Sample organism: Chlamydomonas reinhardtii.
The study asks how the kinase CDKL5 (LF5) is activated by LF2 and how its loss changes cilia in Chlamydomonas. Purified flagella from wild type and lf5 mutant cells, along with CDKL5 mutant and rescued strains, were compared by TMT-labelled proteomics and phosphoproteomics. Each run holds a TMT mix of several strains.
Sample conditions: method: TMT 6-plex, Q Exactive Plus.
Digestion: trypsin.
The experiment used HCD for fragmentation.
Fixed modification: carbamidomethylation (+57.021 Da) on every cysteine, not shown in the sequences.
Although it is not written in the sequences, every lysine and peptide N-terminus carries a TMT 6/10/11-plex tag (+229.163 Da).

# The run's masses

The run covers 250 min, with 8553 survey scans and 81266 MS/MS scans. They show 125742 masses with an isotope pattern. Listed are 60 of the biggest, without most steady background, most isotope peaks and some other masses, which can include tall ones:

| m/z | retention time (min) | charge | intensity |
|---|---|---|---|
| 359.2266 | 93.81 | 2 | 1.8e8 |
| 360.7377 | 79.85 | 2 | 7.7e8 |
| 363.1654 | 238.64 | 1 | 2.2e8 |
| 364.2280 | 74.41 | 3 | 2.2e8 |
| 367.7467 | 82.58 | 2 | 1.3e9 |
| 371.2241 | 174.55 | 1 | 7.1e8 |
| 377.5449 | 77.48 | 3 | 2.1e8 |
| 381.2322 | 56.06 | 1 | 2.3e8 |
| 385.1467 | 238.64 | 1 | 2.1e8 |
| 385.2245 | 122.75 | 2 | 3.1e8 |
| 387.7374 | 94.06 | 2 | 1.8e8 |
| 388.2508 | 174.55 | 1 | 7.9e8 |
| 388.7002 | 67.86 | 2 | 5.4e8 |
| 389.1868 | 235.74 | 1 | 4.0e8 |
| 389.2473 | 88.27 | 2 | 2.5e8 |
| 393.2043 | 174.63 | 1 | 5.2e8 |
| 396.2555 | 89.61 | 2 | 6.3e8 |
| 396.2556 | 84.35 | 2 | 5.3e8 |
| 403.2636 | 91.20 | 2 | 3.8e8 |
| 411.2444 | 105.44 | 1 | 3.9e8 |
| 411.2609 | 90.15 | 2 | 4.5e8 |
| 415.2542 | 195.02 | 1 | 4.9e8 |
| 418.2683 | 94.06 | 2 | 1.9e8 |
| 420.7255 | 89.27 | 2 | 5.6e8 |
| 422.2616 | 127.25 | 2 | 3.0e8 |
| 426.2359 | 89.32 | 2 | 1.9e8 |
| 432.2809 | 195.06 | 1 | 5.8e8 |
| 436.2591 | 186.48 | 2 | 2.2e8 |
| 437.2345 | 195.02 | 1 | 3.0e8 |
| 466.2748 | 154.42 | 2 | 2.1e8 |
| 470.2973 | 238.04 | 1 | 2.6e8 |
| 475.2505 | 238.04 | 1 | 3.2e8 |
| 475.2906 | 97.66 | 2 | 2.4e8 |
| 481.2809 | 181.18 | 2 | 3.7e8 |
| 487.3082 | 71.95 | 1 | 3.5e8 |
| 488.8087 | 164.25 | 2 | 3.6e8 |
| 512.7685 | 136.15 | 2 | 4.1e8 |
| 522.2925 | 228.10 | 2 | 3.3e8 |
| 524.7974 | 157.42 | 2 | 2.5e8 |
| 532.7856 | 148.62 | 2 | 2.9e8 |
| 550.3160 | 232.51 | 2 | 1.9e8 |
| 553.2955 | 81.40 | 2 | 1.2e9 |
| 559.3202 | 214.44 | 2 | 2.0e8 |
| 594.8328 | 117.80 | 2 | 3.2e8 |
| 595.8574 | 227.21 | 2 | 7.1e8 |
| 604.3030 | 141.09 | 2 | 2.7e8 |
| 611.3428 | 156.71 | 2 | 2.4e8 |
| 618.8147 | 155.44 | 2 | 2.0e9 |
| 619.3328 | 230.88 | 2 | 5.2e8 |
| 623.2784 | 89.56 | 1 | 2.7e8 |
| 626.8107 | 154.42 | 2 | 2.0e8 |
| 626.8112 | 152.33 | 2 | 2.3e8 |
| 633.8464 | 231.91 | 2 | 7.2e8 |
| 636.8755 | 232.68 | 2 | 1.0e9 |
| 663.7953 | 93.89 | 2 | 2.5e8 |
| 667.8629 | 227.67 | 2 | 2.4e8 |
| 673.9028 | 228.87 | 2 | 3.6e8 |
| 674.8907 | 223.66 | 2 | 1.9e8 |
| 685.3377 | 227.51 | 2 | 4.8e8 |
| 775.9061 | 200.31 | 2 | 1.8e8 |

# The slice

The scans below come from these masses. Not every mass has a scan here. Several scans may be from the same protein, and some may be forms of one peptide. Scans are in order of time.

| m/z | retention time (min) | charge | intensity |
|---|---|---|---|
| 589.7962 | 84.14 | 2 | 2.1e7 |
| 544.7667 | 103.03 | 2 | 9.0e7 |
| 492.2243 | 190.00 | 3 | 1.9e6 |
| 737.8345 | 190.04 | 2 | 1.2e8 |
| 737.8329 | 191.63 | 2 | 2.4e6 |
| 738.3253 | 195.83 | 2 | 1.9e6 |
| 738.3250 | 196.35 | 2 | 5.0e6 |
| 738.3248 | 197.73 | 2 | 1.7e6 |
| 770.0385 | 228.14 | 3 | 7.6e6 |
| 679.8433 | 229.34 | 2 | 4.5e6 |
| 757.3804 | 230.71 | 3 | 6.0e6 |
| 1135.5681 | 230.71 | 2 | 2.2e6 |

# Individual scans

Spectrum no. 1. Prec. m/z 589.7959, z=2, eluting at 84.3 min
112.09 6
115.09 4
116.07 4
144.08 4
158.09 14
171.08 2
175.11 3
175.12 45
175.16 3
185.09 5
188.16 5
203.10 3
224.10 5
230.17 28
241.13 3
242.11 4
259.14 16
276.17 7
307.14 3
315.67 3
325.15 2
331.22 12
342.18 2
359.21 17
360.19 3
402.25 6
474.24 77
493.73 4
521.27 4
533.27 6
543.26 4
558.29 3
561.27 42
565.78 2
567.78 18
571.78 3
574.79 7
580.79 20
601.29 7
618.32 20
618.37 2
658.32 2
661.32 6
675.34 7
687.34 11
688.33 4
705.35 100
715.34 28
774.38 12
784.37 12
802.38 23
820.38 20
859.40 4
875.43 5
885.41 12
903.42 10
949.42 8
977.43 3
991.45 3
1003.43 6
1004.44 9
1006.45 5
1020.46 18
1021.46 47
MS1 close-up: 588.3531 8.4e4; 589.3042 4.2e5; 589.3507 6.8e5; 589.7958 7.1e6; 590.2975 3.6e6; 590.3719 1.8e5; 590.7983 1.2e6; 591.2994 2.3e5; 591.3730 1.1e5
Peak labels: imm(R-NH3) = 112.09 | y1-NH3 = 158.09 | int(TT-CO) = 175.11 | y1 = 175.12 | int(SP) = 185.09 | int(TT) = 203.10 | int(SPG-H2O) = 224.10 | intact tag = 230.17 | int(SPG) = 242.11 | y2-NH3 = 259.14 | y2 = 276.17 | a1 = 331.22 | b1 = 359.21 | y3-NH3 = 360.19 | b2 = 474.24 | y5 = 521.27 | a3 = 533.27 | b3-H2O = 543.26 | b3 = 561.27 | parent-H2O 2+ = 580.79 | y6-NH3 = 601.29 | y6 = 618.32 | b4 = 658.32 | y7-H2O = 687.34 | y7-NH3 = 688.33 | y7 = 705.35 | b5 = 715.34 | a6 = 774.38 | b6-H2O = 784.37 | b6 = 802.38 | y8 = 820.38 | a7 = 875.43 | b7-H2O = 885.41 | b7 = 903.42
Top hit: EDSPGSTTR, 99%
Protein: RIB72 protein (CHLRE_02g091700v5, Q8LKK4)

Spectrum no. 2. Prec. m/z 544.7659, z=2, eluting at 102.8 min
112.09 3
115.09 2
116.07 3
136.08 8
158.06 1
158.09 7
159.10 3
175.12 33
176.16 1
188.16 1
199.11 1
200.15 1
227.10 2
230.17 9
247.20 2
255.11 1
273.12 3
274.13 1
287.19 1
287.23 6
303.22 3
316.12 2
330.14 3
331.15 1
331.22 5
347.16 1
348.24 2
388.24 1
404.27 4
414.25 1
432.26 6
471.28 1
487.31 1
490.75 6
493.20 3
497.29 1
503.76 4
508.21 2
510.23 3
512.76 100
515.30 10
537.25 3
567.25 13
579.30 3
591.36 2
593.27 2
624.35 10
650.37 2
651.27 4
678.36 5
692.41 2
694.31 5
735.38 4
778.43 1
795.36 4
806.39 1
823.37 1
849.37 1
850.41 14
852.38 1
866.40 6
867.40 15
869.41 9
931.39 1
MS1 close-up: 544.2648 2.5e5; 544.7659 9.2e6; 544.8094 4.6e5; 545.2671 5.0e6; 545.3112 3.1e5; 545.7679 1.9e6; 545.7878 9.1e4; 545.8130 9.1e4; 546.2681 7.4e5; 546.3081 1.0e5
Peak labels: imm(R-NH3) = 112.09 | imm(Y) = 136.08 | y1-NH3 = 158.09 | y1 = 175.12 | intact tag = 230.17 | y2-NH3 = 273.12 | a1 = 303.22 | y3-NH3 = 330.14 | b1 = 331.22 | y3 = 347.16 | a2 = 404.27 | b2-H2O = 414.25 | b2 = 432.26 | y4-NH3 = 493.20 | y4 = 510.23 | parent-CH4SO 2+ = 512.76 | b3-CH4SO = 515.30 | b3 = 579.30 | y5-CH4SO = 593.27 | b4-CH4SO = 678.36 | y6-CH4SO = 694.31 | b5-CH4SO = 735.38 | b6-CH4SO = 850.41
Top hit: TTM[+15.9949]YGDR, 98%
Protein: RIB72 protein (CHLRE_02g091700v5, Q8LKK4)

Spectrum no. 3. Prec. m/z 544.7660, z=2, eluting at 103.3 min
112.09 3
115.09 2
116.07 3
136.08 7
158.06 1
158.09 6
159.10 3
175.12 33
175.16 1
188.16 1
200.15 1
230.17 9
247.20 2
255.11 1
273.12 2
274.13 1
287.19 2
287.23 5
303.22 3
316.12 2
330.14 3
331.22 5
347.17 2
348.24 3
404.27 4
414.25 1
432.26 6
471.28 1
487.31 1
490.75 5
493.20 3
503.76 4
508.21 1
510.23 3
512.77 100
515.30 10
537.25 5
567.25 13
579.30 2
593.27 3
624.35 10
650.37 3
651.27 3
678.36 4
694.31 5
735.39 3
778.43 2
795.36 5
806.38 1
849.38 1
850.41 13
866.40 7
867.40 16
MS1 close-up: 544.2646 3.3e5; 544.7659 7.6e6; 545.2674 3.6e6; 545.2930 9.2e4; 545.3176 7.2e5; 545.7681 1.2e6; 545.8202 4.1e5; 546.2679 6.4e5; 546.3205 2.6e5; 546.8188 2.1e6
The same precursor as scan 2. Shared peaks include scan 2's b1, b2, b3, y1, y3 and y4.
Peak labels: imm(R-NH3) = 112.09 | imm(Y) = 136.08 | y1-NH3 = 158.09 | y1 = 175.12 | intact tag = 230.17 | y2-NH3 = 273.12 | a1 = 303.22 | y3-NH3 = 330.14 | b1 = 331.22 | y3 = 347.17 | a2 = 404.27 | b2-H2O = 414.25 | b2 = 432.26 | y4-NH3 = 493.20 | y4 = 510.23 | parent-CH4SO 2+ = 512.77 | b3-CH4SO = 515.30 | b3 = 579.30 | y5-CH4SO = 593.27 | b4-CH4SO = 678.36 | y6-CH4SO = 694.31 | b5-CH4SO = 735.39 | b6-CH4SO = 850.41
Top hit: TTM[+15.9949]YGDR, 98%
Protein: RIB72 protein (CHLRE_02g091700v5, Q8LKK4)

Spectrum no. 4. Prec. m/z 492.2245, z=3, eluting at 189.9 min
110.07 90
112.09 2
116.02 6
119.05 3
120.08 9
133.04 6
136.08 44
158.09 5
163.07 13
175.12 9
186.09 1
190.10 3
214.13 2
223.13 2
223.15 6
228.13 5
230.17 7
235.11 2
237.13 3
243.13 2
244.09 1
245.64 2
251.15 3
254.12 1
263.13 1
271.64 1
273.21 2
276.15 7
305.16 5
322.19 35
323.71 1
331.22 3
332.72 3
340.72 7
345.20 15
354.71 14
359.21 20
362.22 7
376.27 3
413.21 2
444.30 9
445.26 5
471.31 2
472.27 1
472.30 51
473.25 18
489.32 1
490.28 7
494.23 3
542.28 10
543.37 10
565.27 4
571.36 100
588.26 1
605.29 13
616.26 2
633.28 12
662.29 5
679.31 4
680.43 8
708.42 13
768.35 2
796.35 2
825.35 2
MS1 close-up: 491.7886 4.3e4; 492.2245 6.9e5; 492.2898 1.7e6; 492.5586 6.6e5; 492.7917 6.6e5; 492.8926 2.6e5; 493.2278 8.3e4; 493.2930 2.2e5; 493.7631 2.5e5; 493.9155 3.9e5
Peak labels: imm(R-NH3) = 112.09 | imm(F) = 120.08 | imm(C(cam)) = 133.04 | imm(Y) = 136.08 | y1-NH3 = 158.09 | y1 = 175.12 | intact tag = 230.17 | int(AGD) = 244.09 | y2-NH3 = 305.16 | y2 = 322.19 | b1 = 345.20 | a2 = 445.26 | b2 = 473.25 | y4 = 494.23 | y5 = 565.27 | a3 = 605.29 | b3-NH3 = 616.26 | b3 = 633.28 | y6-NH3 = 662.29 | y6 = 679.31 | a4 = 768.35 | b4 = 796.35 | y7-NH3 = 825.35
Top hit: DQCYNAGDFR, 99%
Protein: RIB72 protein (CHLRE_02g091700v5, Q8LKK4)

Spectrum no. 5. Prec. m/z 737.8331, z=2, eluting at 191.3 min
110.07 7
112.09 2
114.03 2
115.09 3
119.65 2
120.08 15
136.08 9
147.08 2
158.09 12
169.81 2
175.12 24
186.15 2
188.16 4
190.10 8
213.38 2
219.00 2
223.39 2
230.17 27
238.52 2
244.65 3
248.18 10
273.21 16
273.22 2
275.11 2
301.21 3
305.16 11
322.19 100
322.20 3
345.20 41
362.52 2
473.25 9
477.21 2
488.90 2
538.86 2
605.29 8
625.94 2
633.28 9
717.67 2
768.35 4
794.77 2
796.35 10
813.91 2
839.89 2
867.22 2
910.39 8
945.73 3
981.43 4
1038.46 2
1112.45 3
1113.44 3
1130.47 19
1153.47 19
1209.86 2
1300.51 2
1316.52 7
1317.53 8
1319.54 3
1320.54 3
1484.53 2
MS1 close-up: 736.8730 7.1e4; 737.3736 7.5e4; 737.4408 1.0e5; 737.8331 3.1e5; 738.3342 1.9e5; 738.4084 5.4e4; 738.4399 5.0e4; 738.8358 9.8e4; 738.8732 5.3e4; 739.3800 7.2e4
The same neutral mass as scan 4, in a different charge state. The peaks in common include scan 4's b1, b2, b3, b4, y1 and y2.
Peak labels: imm(R-NH3) = 112.09 | imm(F) = 120.08 | imm(Y) = 136.08 | y1-NH3 = 158.09 | y1 = 175.12 | intact tag = 230.17 | y2-NH3 = 305.16 | y2 = 322.19 | b1 = 345.20 | b2 = 473.25 | y4-NH3 = 477.21 | a3 = 605.29 | b3 = 633.28 | a4 = 768.35 | b4 = 796.35 | b5 = 910.39 | b6 = 981.43 | b7 = 1038.46 | y9-H2O = 1112.45 | y9-NH3 = 1113.44 | y9 = 1130.47 | b8 = 1153.47
Top hit: DQCYNAGDFR, 99%
Protein: RIB72 protein (CHLRE_02g091700v5, Q8LKK4)

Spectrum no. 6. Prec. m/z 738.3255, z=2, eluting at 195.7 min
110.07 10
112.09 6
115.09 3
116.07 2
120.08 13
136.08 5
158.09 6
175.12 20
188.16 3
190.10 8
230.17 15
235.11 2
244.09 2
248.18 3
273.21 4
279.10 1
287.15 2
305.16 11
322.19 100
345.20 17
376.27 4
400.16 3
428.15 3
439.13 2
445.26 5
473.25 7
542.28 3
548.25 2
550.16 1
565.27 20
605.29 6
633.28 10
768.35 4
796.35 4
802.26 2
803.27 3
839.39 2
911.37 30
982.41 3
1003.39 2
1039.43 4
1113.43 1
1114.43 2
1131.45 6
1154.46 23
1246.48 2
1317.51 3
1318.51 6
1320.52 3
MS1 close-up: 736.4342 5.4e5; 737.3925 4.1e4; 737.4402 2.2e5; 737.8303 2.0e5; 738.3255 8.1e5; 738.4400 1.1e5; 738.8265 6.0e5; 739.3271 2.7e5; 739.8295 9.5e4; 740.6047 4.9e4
Against scan 4, the neutral mass is about 0.98 Da heavier. Shared peaks include scan 4's b1, b2, b3, b4, y1, y2 and y5.
Peak labels: imm(R-NH3) = 112.09 | imm(F) = 120.08 | imm(Y) = 136.08 | y1-NH3 = 158.09 | y1 = 175.12 | intact tag = 230.17 | int(N[+0.9840]AG) = 244.09 | int(YN[+0.9840]) = 279.10 | y2-NH3 = 305.16 | y2 = 322.19 | b1 = 345.20 | int(CYN[+0.9840]) = 439.13 | a2 = 445.26 | b2 = 473.25 | y5-NH3 = 548.25 | y5 = 565.27 | a3 = 605.29 | b3 = 633.28 | a4 = 768.35 | b4 = 796.35 | b5 = 911.37 | b6 = 982.41 | y8 = 1003.39 | b7 = 1039.43 | y9-H2O = 1113.43 | y9-NH3 = 1114.43 | y9 = 1131.45 | b8 = 1154.46
Top hit: DQCYN[+0.9840]AGDFR, 99%
Protein: RIB72 protein (CHLRE_02g091700v5, Q8LKK4)

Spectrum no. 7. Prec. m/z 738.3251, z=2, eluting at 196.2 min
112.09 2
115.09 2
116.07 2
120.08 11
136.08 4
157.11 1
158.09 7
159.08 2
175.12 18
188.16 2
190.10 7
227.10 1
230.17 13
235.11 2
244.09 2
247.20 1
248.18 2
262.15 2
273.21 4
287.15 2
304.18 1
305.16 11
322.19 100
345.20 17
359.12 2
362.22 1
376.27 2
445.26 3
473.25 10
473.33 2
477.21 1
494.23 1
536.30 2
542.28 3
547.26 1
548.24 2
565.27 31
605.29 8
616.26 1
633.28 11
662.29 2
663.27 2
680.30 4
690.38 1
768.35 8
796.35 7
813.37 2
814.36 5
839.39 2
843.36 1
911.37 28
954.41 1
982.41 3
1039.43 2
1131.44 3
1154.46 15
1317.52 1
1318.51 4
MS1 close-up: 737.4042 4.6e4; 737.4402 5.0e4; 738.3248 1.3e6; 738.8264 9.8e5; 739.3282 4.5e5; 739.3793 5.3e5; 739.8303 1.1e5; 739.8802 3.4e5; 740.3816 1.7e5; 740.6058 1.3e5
Same precursor as scan 6. The peaks in common include scan 6's b5, b6, b7, b8, y1, y2, y5 and y9.
Peak labels: imm(R-NH3) = 112.09 | imm(F) = 120.08 | imm(Y) = 136.08 | y1-H2O = 157.11 | y1-NH3 = 158.09 | y1 = 175.12 | intact tag = 230.17 | int(N[+0.9840]AG) = 244.09 | y2-H2O = 304.18 | y2-NH3 = 305.16 | y2 = 322.19 | b1 = 345.20 | int(N[+0.9840]AGD) = 359.12 | a2 = 445.26 | b2 = 473.25 | y4-NH3 = 477.21 | y4 = 494.23 | y5-H2O = 547.26 | y5-NH3 = 548.24 | y5 = 565.27 | a3 = 605.29 | b3-NH3 = 616.26 | b3 = 633.28 | y6-H2O = 662.29 | y6-NH3 = 663.27 | y6 = 680.30 | a4 = 768.35 | b4 = 796.35 | y7 = 843.36 | b5 = 911.37 | a6 = 954.41 | b6 = 982.41 | b7 = 1039.43 | y9 = 1131.44 | b8 = 1154.46
Top hit: DQCYN[+0.9840]AGDFR, 99%
Protein: RIB72 protein (CHLRE_02g091700v5, Q8LKK4)

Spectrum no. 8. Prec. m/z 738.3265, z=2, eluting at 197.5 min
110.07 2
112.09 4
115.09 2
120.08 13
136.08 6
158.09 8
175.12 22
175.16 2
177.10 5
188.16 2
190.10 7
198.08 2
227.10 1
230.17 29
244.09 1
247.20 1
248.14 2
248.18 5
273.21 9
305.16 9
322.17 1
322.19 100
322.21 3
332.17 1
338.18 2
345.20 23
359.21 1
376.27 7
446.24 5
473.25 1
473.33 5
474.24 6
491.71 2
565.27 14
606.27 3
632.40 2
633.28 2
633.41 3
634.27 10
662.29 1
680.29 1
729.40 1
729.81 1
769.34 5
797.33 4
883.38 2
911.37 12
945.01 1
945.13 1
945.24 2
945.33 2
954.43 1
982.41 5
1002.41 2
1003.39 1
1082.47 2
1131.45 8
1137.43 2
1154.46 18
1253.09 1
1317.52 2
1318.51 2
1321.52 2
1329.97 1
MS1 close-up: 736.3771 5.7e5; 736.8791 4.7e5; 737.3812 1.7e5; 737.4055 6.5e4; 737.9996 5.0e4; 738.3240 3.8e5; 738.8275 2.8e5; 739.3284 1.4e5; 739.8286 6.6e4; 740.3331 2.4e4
The same precursor as scan 6, but 2 min later. A modification may sit on another residue here, which would move the fragments between the two sites. Recurring here: that scan's b1, b5, b6, b8, y1, y2, y5 and y9.
Peak labels: imm(R-NH3) = 112.09 | imm(F) = 120.08 | imm(Y) = 136.08 | y1-NH3 = 158.09 | y1 = 175.12 | intact tag = 230.17 | int(AGD) = 244.09 | y2-NH3 = 305.16 | y2 = 322.19 | b1 = 345.20 | a2 = 446.24 | b2 = 474.24 | y5 = 565.27 | a3 = 606.27 | b3 = 634.27 | y6-NH3 = 662.29 | parent-NH3 2+ = 729.81 | a4 = 769.34 | b4 = 797.33 | a5 = 883.38 | b5 = 911.37 | b6 = 982.41 | y8 = 1002.41 | y9 = 1131.45 | b8-NH3 = 1137.43 | b8 = 1154.46
Top hit: DQ[+0.9840]CYNAGDFR, 85%; DQCYN[+0.9840]AGDFR, 15%
The doubt is over which residue is modified.
Protein: RIB72 protein (CHLRE_02g091700v5, Q8LKK4)

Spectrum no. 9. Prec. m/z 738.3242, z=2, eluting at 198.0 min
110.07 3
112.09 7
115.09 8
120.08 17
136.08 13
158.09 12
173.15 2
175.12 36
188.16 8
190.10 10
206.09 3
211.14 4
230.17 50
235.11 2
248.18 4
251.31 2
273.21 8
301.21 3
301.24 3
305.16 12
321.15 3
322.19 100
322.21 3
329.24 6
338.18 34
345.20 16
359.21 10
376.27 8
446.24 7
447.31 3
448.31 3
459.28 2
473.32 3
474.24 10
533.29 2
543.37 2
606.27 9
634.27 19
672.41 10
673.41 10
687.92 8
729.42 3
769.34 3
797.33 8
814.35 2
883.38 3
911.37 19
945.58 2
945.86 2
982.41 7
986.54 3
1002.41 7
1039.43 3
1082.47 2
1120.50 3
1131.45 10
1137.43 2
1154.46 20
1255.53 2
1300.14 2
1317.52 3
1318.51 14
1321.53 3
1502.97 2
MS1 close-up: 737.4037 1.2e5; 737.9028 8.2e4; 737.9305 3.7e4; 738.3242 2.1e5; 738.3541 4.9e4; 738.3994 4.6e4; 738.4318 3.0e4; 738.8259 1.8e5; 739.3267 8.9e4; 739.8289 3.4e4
Same precursor as scan 7, but 2 min later. A modification may sit on another residue here, which would move the fragments between the two sites. The peaks in common include scan 7's b1, b5, b6, b7, b8, y1, y2 and y9.
Peak labels: imm(R-NH3) = 112.09 | imm(F) = 120.08 | imm(Y) = 136.08 | y1-NH3 = 158.09 | y1 = 175.12 | intact tag = 230.17 | y2-NH3 = 305.16 | y2 = 322.19 | b1 = 345.20 | a2 = 446.24 | b2 = 474.24 | a3 = 606.27 | b3 = 634.27 | a4 = 769.34 | b4 = 797.33 | a5 = 883.38 | b5 = 911.37 | b6 = 982.41 | y8 = 1002.41 | b7 = 1039.43 | y9 = 1131.45 | b8-NH3 = 1137.43 | b8 = 1154.46
Top hit: DQ[+0.9840]CYNAGDFR, 99%
Protein: RIB72 protein (CHLRE_02g091700v5, Q8LKK4)

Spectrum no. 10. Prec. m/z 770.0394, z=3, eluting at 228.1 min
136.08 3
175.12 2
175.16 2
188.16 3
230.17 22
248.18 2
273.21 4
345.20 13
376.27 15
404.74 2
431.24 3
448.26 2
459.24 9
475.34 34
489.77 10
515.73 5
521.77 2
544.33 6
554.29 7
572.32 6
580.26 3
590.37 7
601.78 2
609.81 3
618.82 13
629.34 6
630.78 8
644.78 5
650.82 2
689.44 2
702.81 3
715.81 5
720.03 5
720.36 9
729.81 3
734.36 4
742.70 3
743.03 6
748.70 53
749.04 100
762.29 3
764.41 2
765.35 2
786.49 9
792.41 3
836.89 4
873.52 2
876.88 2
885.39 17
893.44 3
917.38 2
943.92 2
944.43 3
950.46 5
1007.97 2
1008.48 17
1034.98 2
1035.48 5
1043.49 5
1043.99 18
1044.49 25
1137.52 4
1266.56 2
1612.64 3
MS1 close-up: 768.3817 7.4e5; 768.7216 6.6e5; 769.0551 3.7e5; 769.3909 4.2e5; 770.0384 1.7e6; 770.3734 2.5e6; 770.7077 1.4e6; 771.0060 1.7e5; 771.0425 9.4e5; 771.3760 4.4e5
Peak labels: nothing assigned
Top hit: unknown

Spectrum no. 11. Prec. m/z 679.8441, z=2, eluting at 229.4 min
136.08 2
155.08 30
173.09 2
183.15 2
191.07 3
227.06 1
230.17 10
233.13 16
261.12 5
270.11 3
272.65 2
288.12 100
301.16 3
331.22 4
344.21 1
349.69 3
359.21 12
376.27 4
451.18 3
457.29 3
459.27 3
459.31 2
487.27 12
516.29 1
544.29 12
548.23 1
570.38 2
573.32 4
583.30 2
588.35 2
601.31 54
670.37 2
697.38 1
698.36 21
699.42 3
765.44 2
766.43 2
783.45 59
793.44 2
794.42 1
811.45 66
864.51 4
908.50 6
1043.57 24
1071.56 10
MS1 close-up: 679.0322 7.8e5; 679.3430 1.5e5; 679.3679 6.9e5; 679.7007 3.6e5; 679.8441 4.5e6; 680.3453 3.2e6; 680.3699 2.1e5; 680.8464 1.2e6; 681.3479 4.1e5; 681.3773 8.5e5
Peak labels: imm(Y) = 136.08 | int(GP) = 155.08 | y2 = 191.07 | intact tag = 230.17 | int(PY-CO) = 233.13 | int(PY) = 261.12 | y3-H2O = 270.11 | y3 = 288.12 | a1 = 331.22 | b1 = 359.21 | y4 = 451.18 | a2 = 459.27 | b2 = 487.27 | a3 = 516.29 | b3 = 544.29 | y5 = 548.23 | a4 = 573.32 | b4-H2O = 583.30 | b4 = 601.31 | a5 = 670.37 | b5 = 698.36 | a6 = 783.45 | b6-H2O = 793.44 | b6-NH3 = 794.42 | b6 = 811.45 | b7 = 908.50 | a8 = 1043.57 | b8 = 1071.56
Top hit: EQGGPLPYPGD, 99%
Protein: RIB72 protein (CHLRE_02g091700v5, Q8LKK4)

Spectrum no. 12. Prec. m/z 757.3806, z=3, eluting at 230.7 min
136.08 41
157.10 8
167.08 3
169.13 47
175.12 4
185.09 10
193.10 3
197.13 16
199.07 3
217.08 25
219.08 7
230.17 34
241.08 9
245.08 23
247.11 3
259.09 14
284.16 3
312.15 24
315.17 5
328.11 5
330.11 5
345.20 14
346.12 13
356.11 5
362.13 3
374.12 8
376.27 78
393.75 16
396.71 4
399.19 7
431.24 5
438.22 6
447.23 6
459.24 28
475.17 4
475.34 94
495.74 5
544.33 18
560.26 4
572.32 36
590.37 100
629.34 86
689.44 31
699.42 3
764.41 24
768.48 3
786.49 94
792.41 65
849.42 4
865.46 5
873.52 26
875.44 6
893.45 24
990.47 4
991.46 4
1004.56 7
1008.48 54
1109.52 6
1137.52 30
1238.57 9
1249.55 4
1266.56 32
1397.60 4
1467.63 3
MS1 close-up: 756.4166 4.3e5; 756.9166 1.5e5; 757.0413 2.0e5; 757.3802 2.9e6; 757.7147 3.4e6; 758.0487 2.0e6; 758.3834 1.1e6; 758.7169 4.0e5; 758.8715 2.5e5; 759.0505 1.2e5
Peak labels: imm(Y) = 136.08 | int(SP-CO) = 157.10 | int(SP-H2O) = 167.08 | int(PV-CO) = 169.13 | int(SP) = 185.09 | int(PV) = 197.13 | int(TD-H2O) = 199.07 | int(TD) = 217.08 | int(MS) = 219.08 | intact tag = 230.17 | int(EE-H2O) = 241.08 | int(DE) = 245.08 | int(EE) = 259.09 | int(SPV) = 284.16 | int(PVD) = 312.15 | int(TDE-H2O) = 328.11 | b1 = 345.20 | int(TDE) = 346.12 | int(DEE-H2O) = 356.11 | int(DEE) = 374.12 | y1 = 376.27 | y5 2+ = 393.75 | int(SPVD) = 399.19 | a2 = 431.24 | b2 = 459.24 | int(TDEE) = 475.17 | y2 = 475.34 | a3 = 544.33 | b3 = 572.32 | y3 = 590.37 | b4 = 629.34 | y4 = 689.44 | a5 = 764.41 | y5-H2O = 768.48 | y5 = 786.49 | b5 = 792.41 | a6 = 865.46 | y6 = 873.52 | b6-H2O = 875.44 | b6 = 893.45 | b7-H2O = 990.47 | b7-NH3 = 991.46 | y7 = 1004.56 | b7 = 1008.48 | a8 = 1109.52 | b8 = 1137.52 | a9 = 1238.57 | b9 = 1266.56 | b10 = 1397.60
Top hit: DNLGYTDEEMSPVDVK, 99%
Protein: RIB72 protein (CHLRE_02g091700v5, Q8LKK4)

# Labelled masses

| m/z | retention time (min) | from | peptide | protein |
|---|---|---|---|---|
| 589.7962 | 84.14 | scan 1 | EDSPGSTTR | RIB72 protein (Q8LKK4) |
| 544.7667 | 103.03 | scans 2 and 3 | TTM[+15.9949]YGDR | RIB72 protein (Q8LKK4) |
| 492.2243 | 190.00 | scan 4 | DQCYNAGDFR | RIB72 protein (Q8LKK4) |
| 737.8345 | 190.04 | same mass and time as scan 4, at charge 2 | DQCYNAGDFR | RIB72 protein (Q8LKK4) |
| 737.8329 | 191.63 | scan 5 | DQCYNAGDFR | RIB72 protein (Q8LKK4) |
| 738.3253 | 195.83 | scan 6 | DQCYN[+0.9840]AGDFR | RIB72 protein (Q8LKK4) |
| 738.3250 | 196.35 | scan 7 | DQCYN[+0.9840]AGDFR | RIB72 protein (Q8LKK4) |
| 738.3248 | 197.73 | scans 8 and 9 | DQ[+0.9840]CYNAGDFR | RIB72 protein (Q8LKK4) |
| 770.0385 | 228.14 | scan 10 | unknown | - |
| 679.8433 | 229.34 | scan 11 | EQGGPLPYPGD | RIB72 protein (Q8LKK4) |
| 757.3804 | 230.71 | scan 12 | DNLGYTDEEMSPVDVK | RIB72 protein (Q8LKK4) |
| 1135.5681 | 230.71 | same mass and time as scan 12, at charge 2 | DNLGYTDEEMSPVDVK | RIB72 protein (Q8LKK4) |

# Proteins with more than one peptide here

- Scans 1, 2, 3, 4, 5, 6, 7, 8, 9, 11 and 12: 5 peptides of RIB72 protein (CHLRE_02g091700v5, Q8LKK4). These scans cover residues 198-208, 229-237, 283-289, 345-354 and 381-396 of its 635 residues.